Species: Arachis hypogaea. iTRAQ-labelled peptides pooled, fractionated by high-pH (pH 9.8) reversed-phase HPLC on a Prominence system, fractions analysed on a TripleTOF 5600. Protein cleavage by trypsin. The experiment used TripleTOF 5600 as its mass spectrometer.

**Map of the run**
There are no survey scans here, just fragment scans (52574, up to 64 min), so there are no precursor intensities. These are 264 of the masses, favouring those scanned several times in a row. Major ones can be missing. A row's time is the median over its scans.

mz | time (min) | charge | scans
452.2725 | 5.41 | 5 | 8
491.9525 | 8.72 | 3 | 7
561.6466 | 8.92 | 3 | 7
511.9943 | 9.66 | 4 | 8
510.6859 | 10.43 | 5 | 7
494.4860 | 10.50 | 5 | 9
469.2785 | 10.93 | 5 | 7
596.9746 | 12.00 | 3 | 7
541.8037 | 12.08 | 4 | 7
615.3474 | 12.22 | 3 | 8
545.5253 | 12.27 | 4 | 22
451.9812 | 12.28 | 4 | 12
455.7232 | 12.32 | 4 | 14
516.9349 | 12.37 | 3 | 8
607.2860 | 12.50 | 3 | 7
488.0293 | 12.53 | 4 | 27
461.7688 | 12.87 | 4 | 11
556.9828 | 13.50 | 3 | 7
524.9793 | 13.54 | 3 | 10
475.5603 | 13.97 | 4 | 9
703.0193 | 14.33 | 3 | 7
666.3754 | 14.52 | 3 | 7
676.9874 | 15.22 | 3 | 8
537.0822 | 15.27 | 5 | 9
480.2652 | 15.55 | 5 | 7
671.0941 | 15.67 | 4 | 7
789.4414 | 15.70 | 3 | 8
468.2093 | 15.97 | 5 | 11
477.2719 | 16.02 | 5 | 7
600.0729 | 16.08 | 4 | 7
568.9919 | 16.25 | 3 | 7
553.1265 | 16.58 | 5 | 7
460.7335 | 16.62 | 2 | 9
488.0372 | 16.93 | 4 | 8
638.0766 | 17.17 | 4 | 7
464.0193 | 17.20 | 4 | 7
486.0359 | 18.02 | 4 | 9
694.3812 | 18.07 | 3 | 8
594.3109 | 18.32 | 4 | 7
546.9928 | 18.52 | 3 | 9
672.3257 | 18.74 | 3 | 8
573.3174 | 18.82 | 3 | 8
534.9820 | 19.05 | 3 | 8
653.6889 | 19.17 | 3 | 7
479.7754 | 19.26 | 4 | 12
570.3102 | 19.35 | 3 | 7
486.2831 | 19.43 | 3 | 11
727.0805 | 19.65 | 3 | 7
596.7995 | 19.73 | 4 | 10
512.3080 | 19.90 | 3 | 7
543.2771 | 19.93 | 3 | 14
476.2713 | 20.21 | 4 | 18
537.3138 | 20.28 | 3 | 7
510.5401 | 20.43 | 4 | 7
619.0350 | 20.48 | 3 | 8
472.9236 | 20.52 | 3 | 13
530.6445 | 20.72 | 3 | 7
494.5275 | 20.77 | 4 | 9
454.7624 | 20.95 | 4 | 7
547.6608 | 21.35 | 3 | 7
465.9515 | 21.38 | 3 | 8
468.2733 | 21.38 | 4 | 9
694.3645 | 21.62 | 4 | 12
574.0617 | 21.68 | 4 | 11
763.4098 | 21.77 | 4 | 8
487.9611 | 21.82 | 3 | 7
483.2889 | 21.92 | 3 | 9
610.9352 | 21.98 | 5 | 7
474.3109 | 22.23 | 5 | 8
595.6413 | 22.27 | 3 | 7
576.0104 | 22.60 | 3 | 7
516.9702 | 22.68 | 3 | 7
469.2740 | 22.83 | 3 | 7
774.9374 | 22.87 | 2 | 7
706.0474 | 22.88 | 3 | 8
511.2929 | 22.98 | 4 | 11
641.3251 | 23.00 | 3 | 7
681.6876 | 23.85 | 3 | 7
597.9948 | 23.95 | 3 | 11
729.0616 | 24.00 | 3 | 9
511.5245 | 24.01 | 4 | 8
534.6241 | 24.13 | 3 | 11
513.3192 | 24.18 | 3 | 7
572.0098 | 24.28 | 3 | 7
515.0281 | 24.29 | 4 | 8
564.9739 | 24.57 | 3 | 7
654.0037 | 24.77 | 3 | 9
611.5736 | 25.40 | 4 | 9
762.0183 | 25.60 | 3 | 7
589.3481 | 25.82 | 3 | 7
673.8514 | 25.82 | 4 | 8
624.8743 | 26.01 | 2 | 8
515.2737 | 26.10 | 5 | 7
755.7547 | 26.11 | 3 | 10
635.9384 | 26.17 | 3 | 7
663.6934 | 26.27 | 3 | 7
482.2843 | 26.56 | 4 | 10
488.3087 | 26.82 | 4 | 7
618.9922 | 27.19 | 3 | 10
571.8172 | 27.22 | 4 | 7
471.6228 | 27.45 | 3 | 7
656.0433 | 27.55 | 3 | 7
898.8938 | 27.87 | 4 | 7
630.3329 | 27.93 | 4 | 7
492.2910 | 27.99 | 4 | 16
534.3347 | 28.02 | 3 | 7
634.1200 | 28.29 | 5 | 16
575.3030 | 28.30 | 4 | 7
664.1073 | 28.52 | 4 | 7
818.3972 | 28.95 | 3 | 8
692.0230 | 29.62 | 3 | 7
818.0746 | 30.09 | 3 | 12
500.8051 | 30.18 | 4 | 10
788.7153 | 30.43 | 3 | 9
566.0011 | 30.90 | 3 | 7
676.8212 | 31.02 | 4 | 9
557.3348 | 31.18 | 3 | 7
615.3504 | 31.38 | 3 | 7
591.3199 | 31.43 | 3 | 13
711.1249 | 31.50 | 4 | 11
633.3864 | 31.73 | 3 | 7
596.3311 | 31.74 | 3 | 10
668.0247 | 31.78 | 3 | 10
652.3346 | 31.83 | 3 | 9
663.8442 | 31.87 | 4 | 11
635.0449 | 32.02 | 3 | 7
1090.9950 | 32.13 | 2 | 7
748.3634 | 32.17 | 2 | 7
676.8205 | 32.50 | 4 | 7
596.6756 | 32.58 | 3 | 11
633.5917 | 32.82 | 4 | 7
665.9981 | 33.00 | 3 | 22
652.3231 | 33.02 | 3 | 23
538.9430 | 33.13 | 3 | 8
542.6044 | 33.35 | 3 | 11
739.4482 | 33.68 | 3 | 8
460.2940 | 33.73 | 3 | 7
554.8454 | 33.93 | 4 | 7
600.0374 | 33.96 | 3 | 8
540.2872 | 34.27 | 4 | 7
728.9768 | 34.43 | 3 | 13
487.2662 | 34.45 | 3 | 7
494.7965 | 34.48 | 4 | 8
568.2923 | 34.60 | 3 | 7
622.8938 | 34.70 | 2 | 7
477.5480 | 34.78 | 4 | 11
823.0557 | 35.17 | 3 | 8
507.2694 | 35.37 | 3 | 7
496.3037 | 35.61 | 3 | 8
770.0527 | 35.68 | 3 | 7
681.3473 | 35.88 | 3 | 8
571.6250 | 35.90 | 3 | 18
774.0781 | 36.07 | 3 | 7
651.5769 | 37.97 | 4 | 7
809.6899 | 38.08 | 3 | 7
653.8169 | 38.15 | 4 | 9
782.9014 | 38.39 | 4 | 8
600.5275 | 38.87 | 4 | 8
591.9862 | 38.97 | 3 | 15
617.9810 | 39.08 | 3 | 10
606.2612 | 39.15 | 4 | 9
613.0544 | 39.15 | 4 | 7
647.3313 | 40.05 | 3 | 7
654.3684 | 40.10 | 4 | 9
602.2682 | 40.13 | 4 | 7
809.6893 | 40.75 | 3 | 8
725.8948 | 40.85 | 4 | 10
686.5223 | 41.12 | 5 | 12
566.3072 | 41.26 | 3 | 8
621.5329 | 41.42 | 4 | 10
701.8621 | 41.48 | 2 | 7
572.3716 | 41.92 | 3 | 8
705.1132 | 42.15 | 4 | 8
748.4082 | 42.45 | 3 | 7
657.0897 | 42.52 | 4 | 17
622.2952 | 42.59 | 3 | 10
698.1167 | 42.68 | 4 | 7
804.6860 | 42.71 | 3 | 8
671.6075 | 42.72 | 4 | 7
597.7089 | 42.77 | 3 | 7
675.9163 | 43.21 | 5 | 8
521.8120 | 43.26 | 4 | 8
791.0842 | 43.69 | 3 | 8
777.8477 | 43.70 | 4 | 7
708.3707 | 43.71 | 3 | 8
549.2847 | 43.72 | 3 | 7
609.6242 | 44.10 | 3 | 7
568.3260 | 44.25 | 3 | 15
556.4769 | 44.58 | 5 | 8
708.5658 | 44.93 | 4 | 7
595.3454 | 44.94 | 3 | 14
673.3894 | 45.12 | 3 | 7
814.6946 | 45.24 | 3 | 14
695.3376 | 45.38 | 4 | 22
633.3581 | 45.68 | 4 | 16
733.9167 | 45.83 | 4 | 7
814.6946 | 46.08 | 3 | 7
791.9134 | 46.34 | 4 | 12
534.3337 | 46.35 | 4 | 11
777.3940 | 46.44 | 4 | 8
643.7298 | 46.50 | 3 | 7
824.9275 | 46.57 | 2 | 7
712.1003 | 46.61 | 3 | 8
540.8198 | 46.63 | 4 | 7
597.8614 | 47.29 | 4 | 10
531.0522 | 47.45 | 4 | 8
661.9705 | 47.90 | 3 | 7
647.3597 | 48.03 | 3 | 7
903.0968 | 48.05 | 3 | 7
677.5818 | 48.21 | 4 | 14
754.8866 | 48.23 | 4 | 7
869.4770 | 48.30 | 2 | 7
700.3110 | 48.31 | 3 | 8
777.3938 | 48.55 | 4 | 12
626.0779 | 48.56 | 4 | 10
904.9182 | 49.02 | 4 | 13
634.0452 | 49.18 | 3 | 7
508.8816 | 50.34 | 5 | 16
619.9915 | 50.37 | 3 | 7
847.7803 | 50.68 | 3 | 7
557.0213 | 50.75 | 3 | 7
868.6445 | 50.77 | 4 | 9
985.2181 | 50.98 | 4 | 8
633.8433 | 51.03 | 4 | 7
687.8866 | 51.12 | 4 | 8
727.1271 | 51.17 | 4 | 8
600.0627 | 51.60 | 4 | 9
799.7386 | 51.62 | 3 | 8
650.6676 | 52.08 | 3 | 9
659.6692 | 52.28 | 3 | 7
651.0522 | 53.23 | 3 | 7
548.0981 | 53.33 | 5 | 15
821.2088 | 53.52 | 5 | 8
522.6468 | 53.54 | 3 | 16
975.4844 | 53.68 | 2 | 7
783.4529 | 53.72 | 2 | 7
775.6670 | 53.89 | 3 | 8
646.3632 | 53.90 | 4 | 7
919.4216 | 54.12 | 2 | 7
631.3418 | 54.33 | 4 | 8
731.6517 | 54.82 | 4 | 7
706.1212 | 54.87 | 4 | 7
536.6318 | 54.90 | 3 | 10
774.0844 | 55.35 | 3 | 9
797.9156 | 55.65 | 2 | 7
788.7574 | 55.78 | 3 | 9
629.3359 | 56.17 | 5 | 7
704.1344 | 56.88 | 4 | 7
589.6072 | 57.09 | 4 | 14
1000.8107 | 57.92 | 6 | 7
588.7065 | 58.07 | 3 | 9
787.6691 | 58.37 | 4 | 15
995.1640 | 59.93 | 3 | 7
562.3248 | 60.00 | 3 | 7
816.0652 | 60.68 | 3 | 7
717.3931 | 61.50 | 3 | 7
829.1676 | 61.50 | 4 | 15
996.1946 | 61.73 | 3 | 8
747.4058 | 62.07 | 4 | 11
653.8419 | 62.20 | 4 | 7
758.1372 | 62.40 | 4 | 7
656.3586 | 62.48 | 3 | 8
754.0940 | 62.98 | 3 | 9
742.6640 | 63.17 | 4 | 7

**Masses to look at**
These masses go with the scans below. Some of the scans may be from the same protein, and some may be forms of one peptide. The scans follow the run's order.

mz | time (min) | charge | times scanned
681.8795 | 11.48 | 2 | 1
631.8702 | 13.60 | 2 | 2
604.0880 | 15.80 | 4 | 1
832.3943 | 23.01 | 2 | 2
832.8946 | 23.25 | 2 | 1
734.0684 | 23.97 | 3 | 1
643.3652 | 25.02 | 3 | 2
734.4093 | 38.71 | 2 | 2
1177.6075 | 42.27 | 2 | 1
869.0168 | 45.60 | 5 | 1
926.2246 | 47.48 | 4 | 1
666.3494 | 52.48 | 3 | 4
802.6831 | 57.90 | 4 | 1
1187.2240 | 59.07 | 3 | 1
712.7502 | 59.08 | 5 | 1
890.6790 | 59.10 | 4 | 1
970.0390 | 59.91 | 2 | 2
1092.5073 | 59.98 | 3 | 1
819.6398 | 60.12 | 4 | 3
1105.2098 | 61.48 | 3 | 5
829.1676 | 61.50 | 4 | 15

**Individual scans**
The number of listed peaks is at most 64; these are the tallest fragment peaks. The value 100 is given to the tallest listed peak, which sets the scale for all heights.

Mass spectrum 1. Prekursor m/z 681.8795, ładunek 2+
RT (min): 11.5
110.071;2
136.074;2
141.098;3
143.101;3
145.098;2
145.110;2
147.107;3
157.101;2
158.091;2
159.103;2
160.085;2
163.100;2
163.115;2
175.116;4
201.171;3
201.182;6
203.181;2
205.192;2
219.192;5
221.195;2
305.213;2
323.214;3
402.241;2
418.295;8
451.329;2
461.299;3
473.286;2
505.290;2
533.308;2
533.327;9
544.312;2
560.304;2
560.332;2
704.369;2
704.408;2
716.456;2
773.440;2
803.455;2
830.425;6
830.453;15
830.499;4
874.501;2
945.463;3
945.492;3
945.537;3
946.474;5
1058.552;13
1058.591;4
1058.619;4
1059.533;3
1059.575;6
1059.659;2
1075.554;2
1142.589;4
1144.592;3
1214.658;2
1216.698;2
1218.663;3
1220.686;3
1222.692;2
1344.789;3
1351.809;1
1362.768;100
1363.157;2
Assigned peaks: 175.116 (y1 +R), 402.241 (y4 +GGL), 560.304 (y6 +AS), 773.440 (y9 +GGV), 830.453 (y10 +G), 945.463 (y11 +D), 418.295 (b1 +[+304.2054]-L), 533.327 (b2 +D), 803.455 (b6), 874.501 (b7 +A), 1075.554 (b10 +SGG), 158.091 (y1-17), 305.213 (tag ion)
Peptide candidates:
1) [+304.2054]-LDGGGVASGGLR, 0.99
From: 3-deoxy-8-phosphooctulonate synthase (Ahy_A04g017877, A0A445DCB5)

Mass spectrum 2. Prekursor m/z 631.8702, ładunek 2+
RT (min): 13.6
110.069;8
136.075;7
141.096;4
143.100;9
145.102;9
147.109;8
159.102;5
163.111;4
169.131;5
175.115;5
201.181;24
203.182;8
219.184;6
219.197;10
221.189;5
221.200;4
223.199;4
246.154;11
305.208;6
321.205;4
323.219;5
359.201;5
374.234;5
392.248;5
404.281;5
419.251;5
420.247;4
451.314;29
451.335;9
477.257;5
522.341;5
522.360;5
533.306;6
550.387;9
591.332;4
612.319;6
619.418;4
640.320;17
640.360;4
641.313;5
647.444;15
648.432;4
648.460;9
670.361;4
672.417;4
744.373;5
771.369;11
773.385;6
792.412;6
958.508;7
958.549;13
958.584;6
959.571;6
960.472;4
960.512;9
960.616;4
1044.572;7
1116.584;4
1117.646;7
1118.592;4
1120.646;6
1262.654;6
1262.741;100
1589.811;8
Assigned peaks: 246.154 (y2 +AR), 672.417 (y6), 392.248 (b1 +[+304.2054]-S), 591.332 (b3 +AQ), 1262.741 (precursor)
Peptide candidates:
1) [+304.2054]-SAQLLAEAR, 0.90
From: NADPH--cytochrome P450 reductase (Ahy_A07g033371, A0A445C920)

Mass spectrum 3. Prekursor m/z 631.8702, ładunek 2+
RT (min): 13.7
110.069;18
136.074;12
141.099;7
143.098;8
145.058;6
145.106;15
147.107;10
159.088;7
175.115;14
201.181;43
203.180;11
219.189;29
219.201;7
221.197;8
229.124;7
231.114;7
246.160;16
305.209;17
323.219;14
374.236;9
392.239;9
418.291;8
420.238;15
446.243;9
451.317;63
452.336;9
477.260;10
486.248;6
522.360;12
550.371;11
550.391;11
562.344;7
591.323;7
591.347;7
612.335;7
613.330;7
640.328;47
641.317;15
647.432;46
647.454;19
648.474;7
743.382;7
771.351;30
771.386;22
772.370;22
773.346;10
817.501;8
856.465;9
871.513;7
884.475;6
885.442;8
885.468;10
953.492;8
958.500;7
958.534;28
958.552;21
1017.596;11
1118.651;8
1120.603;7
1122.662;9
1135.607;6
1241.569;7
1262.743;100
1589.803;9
Assigned peaks: 246.160 (y2 +AR), 446.243 (y4 +AE), 871.513 (y8), 392.239 (b1 +[+304.2054]-S), 591.347 (b3 +AQ), 817.501 (b5 +LL), 1017.596 (b7 +AE)
Peptide candidates:
1) [+304.2054]-SAQLLAEAR, 0.90
From: NADPH--cytochrome P450 reductase (Ahy_A07g033371, A0A445C920)

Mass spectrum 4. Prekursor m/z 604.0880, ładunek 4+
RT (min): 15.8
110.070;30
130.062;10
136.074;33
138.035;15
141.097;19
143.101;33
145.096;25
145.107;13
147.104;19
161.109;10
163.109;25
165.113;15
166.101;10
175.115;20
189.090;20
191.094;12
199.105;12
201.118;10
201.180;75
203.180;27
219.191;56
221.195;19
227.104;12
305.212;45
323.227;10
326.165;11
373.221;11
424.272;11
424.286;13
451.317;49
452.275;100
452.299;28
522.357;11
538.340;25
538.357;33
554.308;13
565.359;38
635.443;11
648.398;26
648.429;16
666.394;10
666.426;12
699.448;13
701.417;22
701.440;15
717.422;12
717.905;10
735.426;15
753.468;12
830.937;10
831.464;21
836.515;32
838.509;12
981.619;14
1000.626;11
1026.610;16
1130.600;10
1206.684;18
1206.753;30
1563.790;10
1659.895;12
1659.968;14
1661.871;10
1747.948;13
Assigned peaks: 451.317 (y1 +K[+304.2054]), 538.357 (y2 +S), 701.417 (y3 +Y), 717.905 (y7^2), 830.937 (y9^2 +PE), 554.308 (y9^3), 1747.948 (y10 +S), 452.275 (b1 +[+304.2054]-F), 565.359 (b2 +L), 648.398 (b3-18), 735.426 (b4-18), 424.286 (a1), 136.074 (Y immonium), 305.212 (tag ion)
Peptide candidates:
1) [+304.2054]-FLTSPEGK[+304.2054]DEYSK[+304.2054], 0.99
From: NADPH--cytochrome P450 reductase (Ahy_A07g033371, A0A445C920)

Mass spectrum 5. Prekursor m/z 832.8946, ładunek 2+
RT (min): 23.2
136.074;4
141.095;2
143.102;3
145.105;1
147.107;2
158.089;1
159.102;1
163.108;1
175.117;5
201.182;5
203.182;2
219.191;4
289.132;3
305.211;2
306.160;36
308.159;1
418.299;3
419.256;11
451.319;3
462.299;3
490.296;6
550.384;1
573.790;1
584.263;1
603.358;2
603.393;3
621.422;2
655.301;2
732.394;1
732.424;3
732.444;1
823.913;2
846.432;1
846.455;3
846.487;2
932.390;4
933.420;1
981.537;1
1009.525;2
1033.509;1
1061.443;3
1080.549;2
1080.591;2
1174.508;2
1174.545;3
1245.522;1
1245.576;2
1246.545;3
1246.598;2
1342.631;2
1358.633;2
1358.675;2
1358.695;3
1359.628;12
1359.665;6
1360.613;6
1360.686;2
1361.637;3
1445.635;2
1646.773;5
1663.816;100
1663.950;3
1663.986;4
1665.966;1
Assigned peaks: 175.117 (y1 +R), 306.160 (y2 +M), 932.390 (y7), 1061.443 (y8 +E), 1174.508 (y9 +L), 1245.576 (y10 +A), 419.256 (b1 +[+304.2054]-N), 490.296 (b2 +A), 732.424 (b4 +LE), 846.455 (b5 +N), 1009.525 (b6 +Y), 1080.549 (b7 +A), 1358.633 (b9 +YN[+0.9840]), 289.132 (y2-17), 462.299 (a2), 981.537 (a6), 136.074 (Y immonium), 305.211 (tag ion), 1359.628 (b9 13C)
Peptide candidates:
1) [+304.2054]-NALENYAYN[+0.9840]MR at M+1, 0.90
From: Heat shock cognate 70 kDa protein (Ahy_A04g017192, A0A445DA84)

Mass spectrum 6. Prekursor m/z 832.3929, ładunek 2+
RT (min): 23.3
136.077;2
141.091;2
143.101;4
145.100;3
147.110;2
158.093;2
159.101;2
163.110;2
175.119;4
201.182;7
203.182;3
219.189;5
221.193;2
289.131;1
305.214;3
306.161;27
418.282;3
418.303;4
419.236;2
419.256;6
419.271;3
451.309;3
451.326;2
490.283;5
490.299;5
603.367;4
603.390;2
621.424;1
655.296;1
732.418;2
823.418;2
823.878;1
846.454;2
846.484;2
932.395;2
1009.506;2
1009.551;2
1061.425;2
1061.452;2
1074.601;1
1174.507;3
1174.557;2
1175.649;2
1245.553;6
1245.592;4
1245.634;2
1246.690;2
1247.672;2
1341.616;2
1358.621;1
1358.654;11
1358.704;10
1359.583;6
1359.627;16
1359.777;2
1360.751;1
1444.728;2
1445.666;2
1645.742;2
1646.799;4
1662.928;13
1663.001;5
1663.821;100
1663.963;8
Assigned peaks: 175.119 (y1 +R), 306.161 (y2 +M), 655.296 (y5 +AYN[+0.9840]), 932.395 (y7 +NY), 1061.425 (y8 +E), 1174.507 (y9 +L), 1245.553 (y10 +A), 419.256 (b1 +[+304.2054]-N), 490.299 (b2 +A), 603.367 (b3 +L), 732.418 (b4 +E), 846.454 (b5 +N), 1009.506 (b6 +Y), 1358.654 (b9 +AYN[+0.9840]), 158.093 (y1-17), 289.131 (y2-17), 1341.616 (b9-17), 823.878 (precursor-17^2), 136.077 (Y immonium), 305.214 (tag ion)
Peptide candidates:
1) [+304.2054]-NALENYAYN[+0.9840]MR, 0.99
From: Heat shock cognate 70 kDa protein (Ahy_A04g017192, A0A445DA84)

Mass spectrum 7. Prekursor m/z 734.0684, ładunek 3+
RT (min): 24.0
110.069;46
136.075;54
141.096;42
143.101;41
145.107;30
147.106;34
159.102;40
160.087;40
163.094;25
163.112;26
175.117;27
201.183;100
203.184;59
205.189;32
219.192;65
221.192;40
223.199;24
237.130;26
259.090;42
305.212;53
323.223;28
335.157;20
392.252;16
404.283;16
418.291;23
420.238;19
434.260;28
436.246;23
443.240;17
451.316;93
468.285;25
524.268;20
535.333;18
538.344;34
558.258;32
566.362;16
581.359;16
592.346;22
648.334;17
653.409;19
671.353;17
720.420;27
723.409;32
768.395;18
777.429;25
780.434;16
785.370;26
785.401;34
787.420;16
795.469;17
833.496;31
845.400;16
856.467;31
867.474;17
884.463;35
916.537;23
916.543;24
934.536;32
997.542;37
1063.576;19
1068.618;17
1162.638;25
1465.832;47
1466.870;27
Assigned peaks: no assignments
Peptide candidates: no peptide assigned

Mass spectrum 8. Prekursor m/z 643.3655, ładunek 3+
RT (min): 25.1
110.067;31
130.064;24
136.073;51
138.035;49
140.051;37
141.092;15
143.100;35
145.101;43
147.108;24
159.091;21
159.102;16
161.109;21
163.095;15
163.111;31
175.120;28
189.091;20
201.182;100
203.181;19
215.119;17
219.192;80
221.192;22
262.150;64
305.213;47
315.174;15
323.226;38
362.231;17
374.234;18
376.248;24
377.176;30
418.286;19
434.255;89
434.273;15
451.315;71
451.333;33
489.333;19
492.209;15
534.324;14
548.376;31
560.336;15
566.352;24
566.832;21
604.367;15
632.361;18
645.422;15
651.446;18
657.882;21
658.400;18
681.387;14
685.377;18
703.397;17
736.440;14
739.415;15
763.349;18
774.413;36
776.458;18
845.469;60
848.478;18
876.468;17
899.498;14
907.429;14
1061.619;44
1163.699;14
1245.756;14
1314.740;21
Assigned peaks: 451.315 (y1 +K[+304.2054]), 566.352 (y2 +D), 736.440 (y4 +GL), 899.498 (y5 +Y), 434.255 (b1 +[+304.2054]-E), 632.361 (b3 +PT), 703.397 (b4 +A), 845.469 (b6 +AA), 739.415 (y12-17^2), 685.377 (b4-18), 604.367 (a3), 136.073 (Y immonium), 305.213 (tag ion)
Peptide candidates:
1) [+304.2054]-EPTAAAIAYGLDK[+304.2054], 0.99
From: Heat shock cognate 70 kDa protein (Ahy_A04g017192, A0A445DA84)

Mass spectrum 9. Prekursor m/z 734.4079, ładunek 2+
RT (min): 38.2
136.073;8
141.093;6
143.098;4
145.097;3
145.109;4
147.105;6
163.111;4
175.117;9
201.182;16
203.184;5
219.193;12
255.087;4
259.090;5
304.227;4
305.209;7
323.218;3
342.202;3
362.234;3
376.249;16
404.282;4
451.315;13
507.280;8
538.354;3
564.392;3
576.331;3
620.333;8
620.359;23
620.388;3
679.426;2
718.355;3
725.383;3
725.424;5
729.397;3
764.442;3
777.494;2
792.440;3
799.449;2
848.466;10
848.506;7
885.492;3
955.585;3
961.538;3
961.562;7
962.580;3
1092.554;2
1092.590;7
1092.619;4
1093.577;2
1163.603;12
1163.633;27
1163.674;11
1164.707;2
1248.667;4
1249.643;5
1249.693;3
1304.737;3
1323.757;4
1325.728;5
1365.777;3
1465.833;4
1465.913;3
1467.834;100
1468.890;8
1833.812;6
Assigned peaks: 175.117 (y1 +R), 620.359 (y5), 848.466 (y7 +LD), 961.538 (y8 +I), 1092.590 (y9 +M), 376.249 (b1 +[+304.2054]-A), 507.280 (b2 +M), 961.562 (b6), 718.355 (y6-17), 725.424 (precursor-18^2), 305.209 (tag ion)
Peptide candidates:
1) [+304.2054]-AMILDLQGFR, 0.99
From: NADPH--cytochrome P450 reductase (Ahy_A07g033371, A0A445C920)

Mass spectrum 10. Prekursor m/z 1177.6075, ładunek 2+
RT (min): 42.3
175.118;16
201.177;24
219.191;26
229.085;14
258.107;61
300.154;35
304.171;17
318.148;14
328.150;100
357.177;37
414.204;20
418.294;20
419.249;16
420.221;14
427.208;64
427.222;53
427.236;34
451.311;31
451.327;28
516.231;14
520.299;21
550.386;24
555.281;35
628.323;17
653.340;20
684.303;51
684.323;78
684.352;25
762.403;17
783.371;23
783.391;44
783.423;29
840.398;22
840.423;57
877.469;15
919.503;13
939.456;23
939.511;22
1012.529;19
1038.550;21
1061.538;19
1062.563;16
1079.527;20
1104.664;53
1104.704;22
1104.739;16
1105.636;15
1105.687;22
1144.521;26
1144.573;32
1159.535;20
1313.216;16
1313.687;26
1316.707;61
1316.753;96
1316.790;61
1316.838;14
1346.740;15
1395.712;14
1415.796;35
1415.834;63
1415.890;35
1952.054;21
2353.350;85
Assigned peaks: 451.311 (y1 +K[+304.2054]), 550.386 (y2 +V), 1104.664 (y7), 1316.753 (y9 +PD), 1415.796 (y10 +V), 229.085 (b2 +[+42.0106]-AD), 328.150 (b3 +V), 427.222 (b4 +V), 555.281 (b5 +Q), 684.323 (b6 +E), 783.391 (b7 +V), 840.398 (b8 +G), 1038.550 (b10 +VV), 300.154 (a3), 357.177 (internal VQE)
Peptide candidates:
1) [+42.0106]-ADVVQEVGVVPDPTQIDVK[+304.2054], 0.99
From: Small ribosomal subunit protein uS7 domain-containing protein (Ahy_A02g005859, A0A445E7W3)

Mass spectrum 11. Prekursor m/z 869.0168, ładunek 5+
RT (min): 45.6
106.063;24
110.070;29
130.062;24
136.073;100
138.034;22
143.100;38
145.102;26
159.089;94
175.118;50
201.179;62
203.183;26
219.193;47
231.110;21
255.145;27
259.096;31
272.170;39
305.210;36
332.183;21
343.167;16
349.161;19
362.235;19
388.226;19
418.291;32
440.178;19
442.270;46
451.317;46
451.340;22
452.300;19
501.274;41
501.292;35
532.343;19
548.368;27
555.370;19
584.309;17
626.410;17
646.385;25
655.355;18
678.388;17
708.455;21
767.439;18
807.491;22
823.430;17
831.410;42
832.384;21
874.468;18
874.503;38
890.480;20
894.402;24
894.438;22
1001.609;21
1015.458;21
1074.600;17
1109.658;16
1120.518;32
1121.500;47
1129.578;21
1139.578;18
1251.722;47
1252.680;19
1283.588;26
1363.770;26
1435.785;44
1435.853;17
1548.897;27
Assigned peaks: 175.118 (y1 +R), 272.170 (y2 +P), 501.274 (y4 +TQ), 831.410 (y8), 1129.578 (y11 +GQL), 442.270 (b1 +[+304.2054]-H), 1435.785 (b11), 1548.897 (b12 +L), 255.145 (y2-17), 110.070 (H immonium), 136.073 (Y immonium), 159.089 (W immonium), 305.210 (tag ion)
Peptide candidates:
1) [+304.2054]-HIAVGAFHNLALQEDGTLWAWGNNEYGQLGTGDTQPR, 0.60
2) other, 0.40
From: RCC1-like domain-containing protein (Ahy_B10g105969, A0A444X9G0), if the peptide is right

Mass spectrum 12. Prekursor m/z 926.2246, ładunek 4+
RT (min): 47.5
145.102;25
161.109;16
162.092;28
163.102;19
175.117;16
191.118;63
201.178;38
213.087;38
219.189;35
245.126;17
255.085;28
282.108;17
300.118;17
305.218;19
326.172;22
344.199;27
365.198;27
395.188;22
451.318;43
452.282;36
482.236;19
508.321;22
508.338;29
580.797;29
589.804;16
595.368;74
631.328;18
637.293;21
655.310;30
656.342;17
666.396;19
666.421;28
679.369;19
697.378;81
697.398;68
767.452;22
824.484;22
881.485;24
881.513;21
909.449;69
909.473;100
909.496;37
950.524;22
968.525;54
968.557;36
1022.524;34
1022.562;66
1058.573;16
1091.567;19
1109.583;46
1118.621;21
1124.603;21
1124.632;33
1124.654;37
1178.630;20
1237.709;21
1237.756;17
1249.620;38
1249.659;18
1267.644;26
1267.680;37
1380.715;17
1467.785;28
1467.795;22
Assigned peaks: 451.318 (y1 +K[+304.2054]), 508.338 (y2 +G), 595.368 (y3 +S), 666.421 (y4 +A), 767.452 (y5 +T), 824.484 (y6 +G), 881.513 (y7 +G), 968.525 (y8 +S), 1124.632 (y10 +GV), 1237.709 (y11 +I), 968.557 (y17^2), 452.282 (b1 +[+304.2054]-F), 697.378 (b4 +SSA), 909.473 (b6 +PD), 1022.562 (b7 +L), 1109.583 (b8 +S), 1267.644 (b10 +SA), 1380.715 (b11 +L), 1467.785 (b12 +S), 950.524 (y8-18), 679.369 (b4-18), 1091.567 (b8-18), 1249.620 (b10-18), 213.087 (internal PD), 282.108 (internal SPD-18), 300.118 (internal SPD), 326.172 (internal PDL), 344.199 (internal PFV), 655.310 (internal PDSLNQ)
Peptide candidates:
1) [+304.2054]-FSSAPDLSSALSPDSLNQPFVIGVSGGTASGK[+304.2054], 0.99
From: Uridine kinase (Ahy_B06g084787, A0A444YSR8)

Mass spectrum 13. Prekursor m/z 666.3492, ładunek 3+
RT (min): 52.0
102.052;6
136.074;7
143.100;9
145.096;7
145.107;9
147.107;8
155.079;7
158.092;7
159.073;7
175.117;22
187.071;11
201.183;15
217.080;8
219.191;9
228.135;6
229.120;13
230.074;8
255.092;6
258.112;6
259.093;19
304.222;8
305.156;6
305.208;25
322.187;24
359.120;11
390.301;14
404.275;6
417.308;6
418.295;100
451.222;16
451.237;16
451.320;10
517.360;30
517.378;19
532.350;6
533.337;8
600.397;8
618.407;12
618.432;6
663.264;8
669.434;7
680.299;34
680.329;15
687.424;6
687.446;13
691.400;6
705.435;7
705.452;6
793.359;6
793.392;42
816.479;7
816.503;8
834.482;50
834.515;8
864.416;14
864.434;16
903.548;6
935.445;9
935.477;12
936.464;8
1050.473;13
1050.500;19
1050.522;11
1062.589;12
Assigned peaks: 175.117 (y1 +R), 322.187 (y2 +F), 451.237 (y3 +E), 680.299 (y5 +ND), 793.392 (y6 +L), 864.416 (y7 +A), 935.445 (y8 +A), 1050.473 (y9 +D), 418.295 (b1 +[+304.2054]-I), 517.360 (b2 +V), 618.407 (b3 +T), 705.452 (b4 +S), 834.482 (b5 +E), 1062.589 (b7 +ID), 158.092 (y1-17), 305.156 (y2-17), 663.264 (y5-17), 600.397 (b3-18), 687.424 (b4-18), 816.479 (b5-18), 390.301 (a1), 187.071 (internal DA), 217.080 (internal SE), 230.074 (internal ND), 359.120 (internal NDE)
Peptide candidates:
1) [+304.2054]-IVTSEIDAALNDEFR, 0.99
From: Uridine kinase (Ahy_B06g084787, A0A444YSR8)

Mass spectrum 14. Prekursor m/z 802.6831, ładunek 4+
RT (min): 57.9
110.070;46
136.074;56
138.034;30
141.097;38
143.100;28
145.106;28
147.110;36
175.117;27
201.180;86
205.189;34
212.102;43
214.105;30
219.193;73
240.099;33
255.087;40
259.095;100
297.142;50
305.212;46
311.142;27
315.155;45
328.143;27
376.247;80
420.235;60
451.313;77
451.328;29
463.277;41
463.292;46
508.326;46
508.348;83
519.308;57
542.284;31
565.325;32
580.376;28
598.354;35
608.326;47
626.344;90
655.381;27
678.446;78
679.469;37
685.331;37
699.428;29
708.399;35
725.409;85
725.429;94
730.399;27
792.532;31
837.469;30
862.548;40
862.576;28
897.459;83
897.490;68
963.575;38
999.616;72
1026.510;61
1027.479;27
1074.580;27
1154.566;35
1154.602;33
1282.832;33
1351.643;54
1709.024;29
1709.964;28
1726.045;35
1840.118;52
Assigned peaks: 451.313 (y1 +K[+304.2054]), 508.348 (y2 +G), 678.446 (y4 +GL), 862.576 (y6 +AL), 999.616 (y7 +H), 1282.832 (y10 +GLL), 699.428 (y11^2 +D), 1726.045 (y14 +QTV), 963.575 (y16^2 +SL), 376.247 (b1 +[+304.2054]-A), 463.277 (b2 +S), 626.344 (b3 +Y), 725.409 (b4 +V), 897.459 (b6 +GD), 1026.510 (b7 +E), 1154.566 (b8 +Q), 608.326 (b3-18), 1351.643 (b10-18), 598.354 (a3), 110.070 (H immonium), 136.074 (Y immonium), 305.212 (tag ion)
Peptide candidates:
1) [+304.2054]-ASYVGDEQQSLQTVDGLLHALGLGK[+304.2054], 0.99
From: SAM domain-containing protein (Ahy_A05g025447, A0A445D8Q7)

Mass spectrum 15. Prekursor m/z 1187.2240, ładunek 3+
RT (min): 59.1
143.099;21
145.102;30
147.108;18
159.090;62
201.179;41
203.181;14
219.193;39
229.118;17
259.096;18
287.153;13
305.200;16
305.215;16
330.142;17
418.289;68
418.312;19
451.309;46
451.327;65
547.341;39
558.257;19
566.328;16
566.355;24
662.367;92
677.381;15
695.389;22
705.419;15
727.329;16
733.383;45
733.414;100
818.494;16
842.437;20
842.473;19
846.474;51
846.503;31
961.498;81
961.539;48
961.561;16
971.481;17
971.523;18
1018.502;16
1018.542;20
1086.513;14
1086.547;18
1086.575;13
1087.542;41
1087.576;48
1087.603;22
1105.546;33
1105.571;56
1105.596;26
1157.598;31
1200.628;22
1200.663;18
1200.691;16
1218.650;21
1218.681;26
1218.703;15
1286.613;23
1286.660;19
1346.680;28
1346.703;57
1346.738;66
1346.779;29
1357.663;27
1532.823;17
Assigned peaks: 451.327 (y1 +K[+304.2054]), 566.355 (y2 +D), 695.389 (y3 +E), 842.473 (y4 +F), 971.481 (y5 +E), 1086.513 (y6 +D), 1286.613 (y8 +EA), 1357.663 (y9 +A), 418.289 (b1 +[+304.2054]-I), 547.341 (b2 +E), 662.367 (b3 +D), 733.414 (b4 +A), 846.474 (b5 +I), 961.498 (b6 +D), 1018.542 (b7 +G), 1105.571 (b8 +S), 1218.650 (b9 +I), 1346.703 (b10 +Q), 677.381 (y3-18), 1087.542 (b8-18), 1200.628 (b9-18), 818.494 (a5), 229.118 (internal ID), 330.142 (internal SNQ), 159.090 (W immonium), 305.215 (tag ion)
Peptide candidates:
1) [+304.2054]-IEDAIDGSIQWLDSNQLAEADEFEDK[+304.2054], 0.99
From: Heat shock cognate 70 kDa protein (Ahy_A04g017192, A0A445DA84)

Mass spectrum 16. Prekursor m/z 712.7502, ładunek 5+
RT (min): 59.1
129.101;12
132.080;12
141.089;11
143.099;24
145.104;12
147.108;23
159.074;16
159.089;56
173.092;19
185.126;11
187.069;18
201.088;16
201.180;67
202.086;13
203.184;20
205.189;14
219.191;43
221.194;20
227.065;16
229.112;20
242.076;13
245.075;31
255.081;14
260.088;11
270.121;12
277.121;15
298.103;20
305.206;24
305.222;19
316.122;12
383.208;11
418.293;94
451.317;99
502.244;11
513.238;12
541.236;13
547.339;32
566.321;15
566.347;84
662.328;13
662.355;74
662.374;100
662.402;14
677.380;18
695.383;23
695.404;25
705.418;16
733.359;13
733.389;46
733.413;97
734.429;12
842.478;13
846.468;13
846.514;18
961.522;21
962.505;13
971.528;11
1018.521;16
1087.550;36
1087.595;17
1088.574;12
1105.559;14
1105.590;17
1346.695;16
The same neutral mass as scan 15, in a different charge state and at about the same time. The peaks in common include that scan's b3, b4, b7, b8, b10, y1, y2 and y3.
Assigned peaks: 451.317 (y1 +K[+304.2054]), 566.347 (y2 +D), 695.383 (y3 +E), 418.293 (b1 +[+304.2054]-I), 547.339 (b2 +E), 662.374 (b3 +D), 733.413 (b4 +A), 961.522 (b6 +ID), 1018.521 (b7 +G), 1105.559 (b8 +S), 1346.695 (b10 +IQ), 677.380 (y3-18), 1087.550 (b8-18), 173.092 (internal AE-28), 187.069 (internal DA), 201.088 (internal AE), 227.065 (internal ED-18), 242.076 (internal DGS-18), 245.075 (internal ED), 260.088 (internal DGS), 159.089 (W immonium)
Peptide candidates:
1) [+304.2054]-IEDAIDGSIQWLDSNQLAEADEFEDK[+304.2054], 0.90
From: Heat shock cognate 70 kDa protein (Ahy_A04g017192, A0A445DA84)

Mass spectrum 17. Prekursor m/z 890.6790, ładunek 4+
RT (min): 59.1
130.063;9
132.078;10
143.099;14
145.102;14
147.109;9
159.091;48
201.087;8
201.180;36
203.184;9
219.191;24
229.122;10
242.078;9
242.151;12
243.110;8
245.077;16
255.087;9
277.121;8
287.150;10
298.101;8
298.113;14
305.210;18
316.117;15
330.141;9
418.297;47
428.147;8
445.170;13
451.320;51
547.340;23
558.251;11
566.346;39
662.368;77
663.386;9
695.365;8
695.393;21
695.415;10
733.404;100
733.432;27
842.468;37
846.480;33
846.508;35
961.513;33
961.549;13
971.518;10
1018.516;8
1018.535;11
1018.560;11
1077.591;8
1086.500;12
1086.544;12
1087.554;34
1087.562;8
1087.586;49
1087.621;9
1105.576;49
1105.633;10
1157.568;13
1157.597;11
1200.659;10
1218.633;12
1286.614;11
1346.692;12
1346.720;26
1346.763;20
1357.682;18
Same neutral mass as scan 16, in a different charge state and at about the same time. Shared peaks include that scan's b4, b6, b7, b8, b10, y1, y2 and y3.
Assigned peaks: 451.320 (y1 +K[+304.2054]), 566.346 (y2 +D), 695.393 (y3 +E), 842.468 (y4 +F), 1086.544 (y6 +DE), 1157.568 (y7 +A), 1286.614 (y8 +E), 418.297 (b1 +[+304.2054]-I), 547.340 (b2 +E), 662.368 (b3 +D), 733.404 (b4 +A), 846.480 (b5 +I), 961.513 (b6 +D), 1018.535 (b7 +G), 1105.576 (b8 +S), 1218.633 (b9 +I), 1346.720 (b10 +Q), 1087.554 (b8-18), 1200.659 (b9-18), 201.087 (internal AE), 242.151 (internal IQ), 243.110 (internal NQ), 245.077 (internal ED), 277.121 (internal EF), 316.117 (internal EDA), 330.141 (internal SNQ), 445.170 (internal DSNQ), 159.091 (W immonium)
Peptide candidates:
1) [+304.2054]-IEDAIDGSIQWLDSNQLAEADEFEDK[+304.2054], 0.99
From: Heat shock cognate 70 kDa protein (Ahy_A04g017192, A0A445DA84)

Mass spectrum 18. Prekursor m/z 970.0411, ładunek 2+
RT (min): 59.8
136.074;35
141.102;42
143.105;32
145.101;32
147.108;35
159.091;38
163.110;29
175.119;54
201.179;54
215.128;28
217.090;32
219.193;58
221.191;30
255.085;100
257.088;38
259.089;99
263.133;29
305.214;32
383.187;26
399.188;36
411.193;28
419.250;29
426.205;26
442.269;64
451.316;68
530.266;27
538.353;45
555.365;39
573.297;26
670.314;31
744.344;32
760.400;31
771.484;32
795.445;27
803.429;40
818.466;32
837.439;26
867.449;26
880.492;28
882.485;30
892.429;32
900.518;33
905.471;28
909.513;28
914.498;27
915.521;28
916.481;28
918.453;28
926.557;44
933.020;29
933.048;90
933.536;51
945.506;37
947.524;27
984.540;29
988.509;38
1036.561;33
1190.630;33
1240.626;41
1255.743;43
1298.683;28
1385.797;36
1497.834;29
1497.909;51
Assigned peaks: 175.119 (y1 +R), 771.484 (y7), 900.518 (y8 +E), 1255.743 (y11 +ELL), 1497.834 (y13 +LE), 442.269 (b1 +[+304.2054]-H), 555.365 (b2 +L), 795.445 (b4-18), 305.214 (tag ion)
Peptide candidates:
1) [+304.2054]-HLEELLEELVAIAR, 0.90
From: 3-deoxy-8-phosphooctulonate synthase (Ahy_A04g017877, A0A445DCB5)

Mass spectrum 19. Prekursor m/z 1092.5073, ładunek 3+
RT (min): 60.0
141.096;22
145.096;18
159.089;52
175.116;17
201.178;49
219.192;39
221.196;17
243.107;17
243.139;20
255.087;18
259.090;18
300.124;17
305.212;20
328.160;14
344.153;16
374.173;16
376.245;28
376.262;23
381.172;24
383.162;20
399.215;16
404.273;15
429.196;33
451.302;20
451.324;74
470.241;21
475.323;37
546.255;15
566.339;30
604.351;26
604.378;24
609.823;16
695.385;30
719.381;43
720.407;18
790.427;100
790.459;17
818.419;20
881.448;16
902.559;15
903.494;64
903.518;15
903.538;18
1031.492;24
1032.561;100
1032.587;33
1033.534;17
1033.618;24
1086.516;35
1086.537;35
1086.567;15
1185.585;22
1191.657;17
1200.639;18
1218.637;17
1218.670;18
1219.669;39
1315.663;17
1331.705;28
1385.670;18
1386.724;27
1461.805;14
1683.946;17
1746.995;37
Assigned peaks: 451.324 (y1 +K[+304.2054]), 566.339 (y2 +D), 695.385 (y3 +E), 1086.516 (y6 +DEF), 1185.585 (y7 +V), 1385.670 (y9 +AE), 376.245 (b1 +[+304.2054]-A), 475.323 (b2 +V), 604.351 (b3 +E), 719.381 (b4 +D), 790.427 (b5 +A), 903.518 (b6 +I), 1032.561 (b7 +E), 1218.637 (b8 +W), 1331.705 (b9 +L), 1200.639 (b8-18), 1086.537 (precursor-18^3), 243.107 (internal NQ), 429.196 (internal EDAI), 159.089 (W immonium), 305.212 (tag ion)
Peptide candidates:
1) [+304.2054]-AVEDAIEWLEGNQMAEVDEFEDK[+304.2054], 0.99
From: a variant or close relative of Heat shock cognate 70 kDa protein (Ahy_A04g017192, A0A445DA84)

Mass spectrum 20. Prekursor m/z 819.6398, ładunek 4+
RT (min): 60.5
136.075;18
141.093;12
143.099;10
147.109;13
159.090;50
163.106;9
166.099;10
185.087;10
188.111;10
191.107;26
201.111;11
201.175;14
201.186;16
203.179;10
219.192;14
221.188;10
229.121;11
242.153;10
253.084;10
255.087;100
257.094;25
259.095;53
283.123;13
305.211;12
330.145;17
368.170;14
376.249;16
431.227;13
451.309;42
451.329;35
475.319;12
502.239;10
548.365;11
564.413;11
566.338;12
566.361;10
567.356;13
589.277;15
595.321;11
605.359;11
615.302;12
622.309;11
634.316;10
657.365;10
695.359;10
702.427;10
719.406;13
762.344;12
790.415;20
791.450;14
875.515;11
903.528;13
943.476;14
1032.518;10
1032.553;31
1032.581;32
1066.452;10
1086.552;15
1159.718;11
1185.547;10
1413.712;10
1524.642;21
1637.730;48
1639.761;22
The same neutral mass as scan 19, at another charge. Shared peaks include that scan's b1, b2, b5, b7 and y2.
Assigned peaks: 566.338 (y2 +DK[+304.2054]), 376.249 (b1 +[+304.2054]-A), 475.319 (b2 +V), 790.415 (b5 +EDA), 1032.553 (b7 +IE), 159.090 (W immonium), 305.211 (tag ion)
Peptide candidates:
1) [+304.2054]-AVEDAIEWLEGNQMAEVDEFEDK[+304.2054], 0.60
2) other, 0.40
From: a variant or close relative of Heat shock cognate 70 kDa protein (Ahy_A04g017192, A0A445DA84), if the peptide is right

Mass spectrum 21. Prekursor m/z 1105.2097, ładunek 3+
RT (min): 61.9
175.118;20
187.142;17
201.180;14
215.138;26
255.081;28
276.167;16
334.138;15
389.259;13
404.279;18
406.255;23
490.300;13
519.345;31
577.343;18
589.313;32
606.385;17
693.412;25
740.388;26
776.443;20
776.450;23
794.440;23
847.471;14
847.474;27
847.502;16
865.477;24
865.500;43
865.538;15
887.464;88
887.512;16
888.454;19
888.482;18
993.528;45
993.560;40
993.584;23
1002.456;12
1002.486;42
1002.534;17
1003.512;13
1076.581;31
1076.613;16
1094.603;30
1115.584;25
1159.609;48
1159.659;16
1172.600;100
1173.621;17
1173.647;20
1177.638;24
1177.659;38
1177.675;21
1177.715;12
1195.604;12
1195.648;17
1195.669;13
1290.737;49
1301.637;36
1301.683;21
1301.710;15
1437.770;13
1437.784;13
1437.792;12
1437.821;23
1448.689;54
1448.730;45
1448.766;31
Assigned peaks: 175.118 (y1 +R), 276.167 (y2 +T), 490.300 (y4 +TI), 740.388 (y6 +YS), 887.464 (y7 +F), 1002.486 (y8 +D), 1115.584 (y9 +I), 1172.600 (y10 +G), 1301.637 (y11 +E), 1448.689 (y12 +F), 406.255 (b1 +[+304.2054]-T), 519.345 (b2 +L), 606.385 (b3 +S), 693.412 (b4 +S), 865.500 (b6 +TA), 993.560 (b7 +Q), 1094.603 (b8 +T), 1195.648 (b9 +T), 1437.770 (b11 +IE), 776.443 (b5-18), 847.474 (b6-18), 1076.581 (b8-18), 1177.638 (b9-18), 1290.737 (b10-18), 187.142 (internal TI-28), 215.138 (internal TI), 334.138 (internal FEG)
Peptide candidates:
1) [+304.2054]-TLSSTAQTTIEIDSLFEGIDFYSTITR, 0.99
From: a variant or close relative of Heat shock cognate 70 kDa protein (Ahy_A04g017192, A0A445DA84)

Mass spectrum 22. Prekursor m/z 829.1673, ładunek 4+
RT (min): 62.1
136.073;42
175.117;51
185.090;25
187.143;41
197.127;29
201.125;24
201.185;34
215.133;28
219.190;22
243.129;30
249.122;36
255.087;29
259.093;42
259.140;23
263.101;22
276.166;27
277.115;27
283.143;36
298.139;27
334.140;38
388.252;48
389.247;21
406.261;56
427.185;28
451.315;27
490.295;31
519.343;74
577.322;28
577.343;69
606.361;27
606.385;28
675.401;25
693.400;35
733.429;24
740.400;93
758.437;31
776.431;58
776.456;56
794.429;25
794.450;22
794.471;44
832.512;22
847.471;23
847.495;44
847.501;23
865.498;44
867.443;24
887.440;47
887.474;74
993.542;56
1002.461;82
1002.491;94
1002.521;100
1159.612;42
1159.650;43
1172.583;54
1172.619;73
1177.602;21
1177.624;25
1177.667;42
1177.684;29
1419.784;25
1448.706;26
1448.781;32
The same neutral mass as scan 21, at another charge and at about the same time. Shared peaks include that scan's y1, y2, y4, y6, y7, y8, y10 and y12.
Assigned peaks: 175.117 (y1 +R), 276.166 (y2 +T), 389.247 (y3 +I), 490.295 (y4 +T), 577.322 (y5 +S), 740.400 (y6 +Y), 887.474 (y7 +F), 1002.491 (y8 +D), 1172.583 (y10 +GI), 1448.706 (y12 +FE), 406.261 (b1 +[+304.2054]-T), 519.343 (b2 +L), 606.385 (b3 +S), 693.400 (b4 +S), 794.450 (b5 +T), 865.498 (b6 +A), 993.542 (b7 +Q), 259.140 (y2-17), 675.401 (b4-18), 776.456 (b5-18), 847.471 (b6-18), 1177.624 (b9-18), 1419.784 (b11-18), 201.125 (internal LS), 263.101 (internal DF), 334.140 (internal FEG), 136.073 (Y immonium)
Peptide candidates:
1) [+304.2054]-TLSSTAQTTIEIDSLFEGIDFYSTITR, 0.99
From: a variant or close relative of Heat shock cognate 70 kDa protein (Ahy_A04g017192, A0A445DA84)

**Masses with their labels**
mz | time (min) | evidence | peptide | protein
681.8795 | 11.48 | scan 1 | [+304.2054]-LDGGGVASGGLR | 3-deoxy-8-phosphooctulonate synthase (A0A445DCB5)
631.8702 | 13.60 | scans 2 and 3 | [+304.2054]-SAQLLAEAR | NADPH--cytochrome P450 reductase (A0A445C920)
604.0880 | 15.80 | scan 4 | [+304.2054]-FLTSPEGK[+304.2054]DEYSK[+304.2054] | NADPH--cytochrome P450 reductase (A0A445C920)
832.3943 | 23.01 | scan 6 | [+304.2054]-NALENYAYN[+0.9840]MR | Heat shock cognate 70 kDa protein (A0A445DA84)
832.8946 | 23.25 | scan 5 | [+304.2054]-NALENYAYN[+0.9840]MR at M+1 | Heat shock cognate 70 kDa protein (A0A445DA84)
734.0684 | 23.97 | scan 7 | no label | -
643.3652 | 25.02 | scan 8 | [+304.2054]-EPTAAAIAYGLDK[+304.2054] | Heat shock cognate 70 kDa protein (A0A445DA84)
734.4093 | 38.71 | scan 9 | [+304.2054]-AMILDLQGFR | NADPH--cytochrome P450 reductase (A0A445C920)
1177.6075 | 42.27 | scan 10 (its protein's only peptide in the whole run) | [+42.0106]-ADVVQEVGVVPDPTQIDVK[+304.2054] | Small ribosomal subunit protein uS7 domain-containing protein (A0A445E7W3) (rests on one peptide)
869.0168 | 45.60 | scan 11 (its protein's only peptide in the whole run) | [+304.2054]-HIAVGAFHNLALQEDGTLWAWGNNEYGQLGTGDTQPR (uncertain) | RCC1-like domain-containing protein (A0A444X9G0), if the peptide is right (rests on one peptide)
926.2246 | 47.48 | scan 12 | [+304.2054]-FSSAPDLSSALSPDSLNQPFVIGVSGGTASGK[+304.2054] | Uridine kinase (A0A444YSR8)
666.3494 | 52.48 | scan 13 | [+304.2054]-IVTSEIDAALNDEFR | Uridine kinase (A0A444YSR8)
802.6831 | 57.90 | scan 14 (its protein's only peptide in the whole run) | [+304.2054]-ASYVGDEQQSLQTVDGLLHALGLGK[+304.2054] | SAM domain-containing protein (A0A445D8Q7) (rests on one peptide)
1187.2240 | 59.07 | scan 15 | [+304.2054]-IEDAIDGSIQWLDSNQLAEADEFEDK[+304.2054] | Heat shock cognate 70 kDa protein (A0A445DA84)
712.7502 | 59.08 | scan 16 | [+304.2054]-IEDAIDGSIQWLDSNQLAEADEFEDK[+304.2054] | Heat shock cognate 70 kDa protein (A0A445DA84)
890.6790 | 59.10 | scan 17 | [+304.2054]-IEDAIDGSIQWLDSNQLAEADEFEDK[+304.2054] | Heat shock cognate 70 kDa protein (A0A445DA84)
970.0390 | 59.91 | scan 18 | [+304.2054]-HLEELLEELVAIAR | 3-deoxy-8-phosphooctulonate synthase (A0A445DCB5)
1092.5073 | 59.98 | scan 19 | [+304.2054]-AVEDAIEWLEGNQMAEVDEFEDK[+304.2054] | a variant or close relative of Heat shock cognate 70 kDa protein (A0A445DA84)
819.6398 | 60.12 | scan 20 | [+304.2054]-AVEDAIEWLEGNQMAEVDEFEDK[+304.2054] (uncertain) | a variant or close relative of Heat shock cognate 70 kDa protein (A0A445DA84), if the peptide is right
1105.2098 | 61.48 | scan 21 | [+304.2054]-TLSSTAQTTIEIDSLFEGIDFYSTITR | a variant or close relative of Heat shock cognate 70 kDa protein (A0A445DA84)
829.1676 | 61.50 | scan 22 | [+304.2054]-TLSSTAQTTIEIDSLFEGIDFYSTITR | a variant or close relative of Heat shock cognate 70 kDa protein (A0A445DA84)

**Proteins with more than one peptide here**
- Scans 1 and 18: 2 peptides of 3-deoxy-8-phosphooctulonate synthase (Ahy_A04g017877, A0A445DCB5). These scans cover residues 208-219 and 260-273 of its 290 residues.
- Scans 2, 3, 4 and 9: 3 peptides of NADPH--cytochrome P450 reductase (Ahy_A07g033371, A0A445C920). These scans cover residues 58-66, 105-114 and 558-570 of its 822 residues.
- Scans 5, 6, 8, 15, 16, 17, 19, 21 and 22: 5 peptides of Heat shock cognate 70 kDa protein (Ahy_A04g017192, A0A445DA84) or of its close relatives. Scan 20 may belong here too.
- Scans 12 and 13: 2 peptides of Uridine kinase (Ahy_B06g084787, A0A444YSR8). These scans cover residues 44-75 and 452-466 of its 483 residues.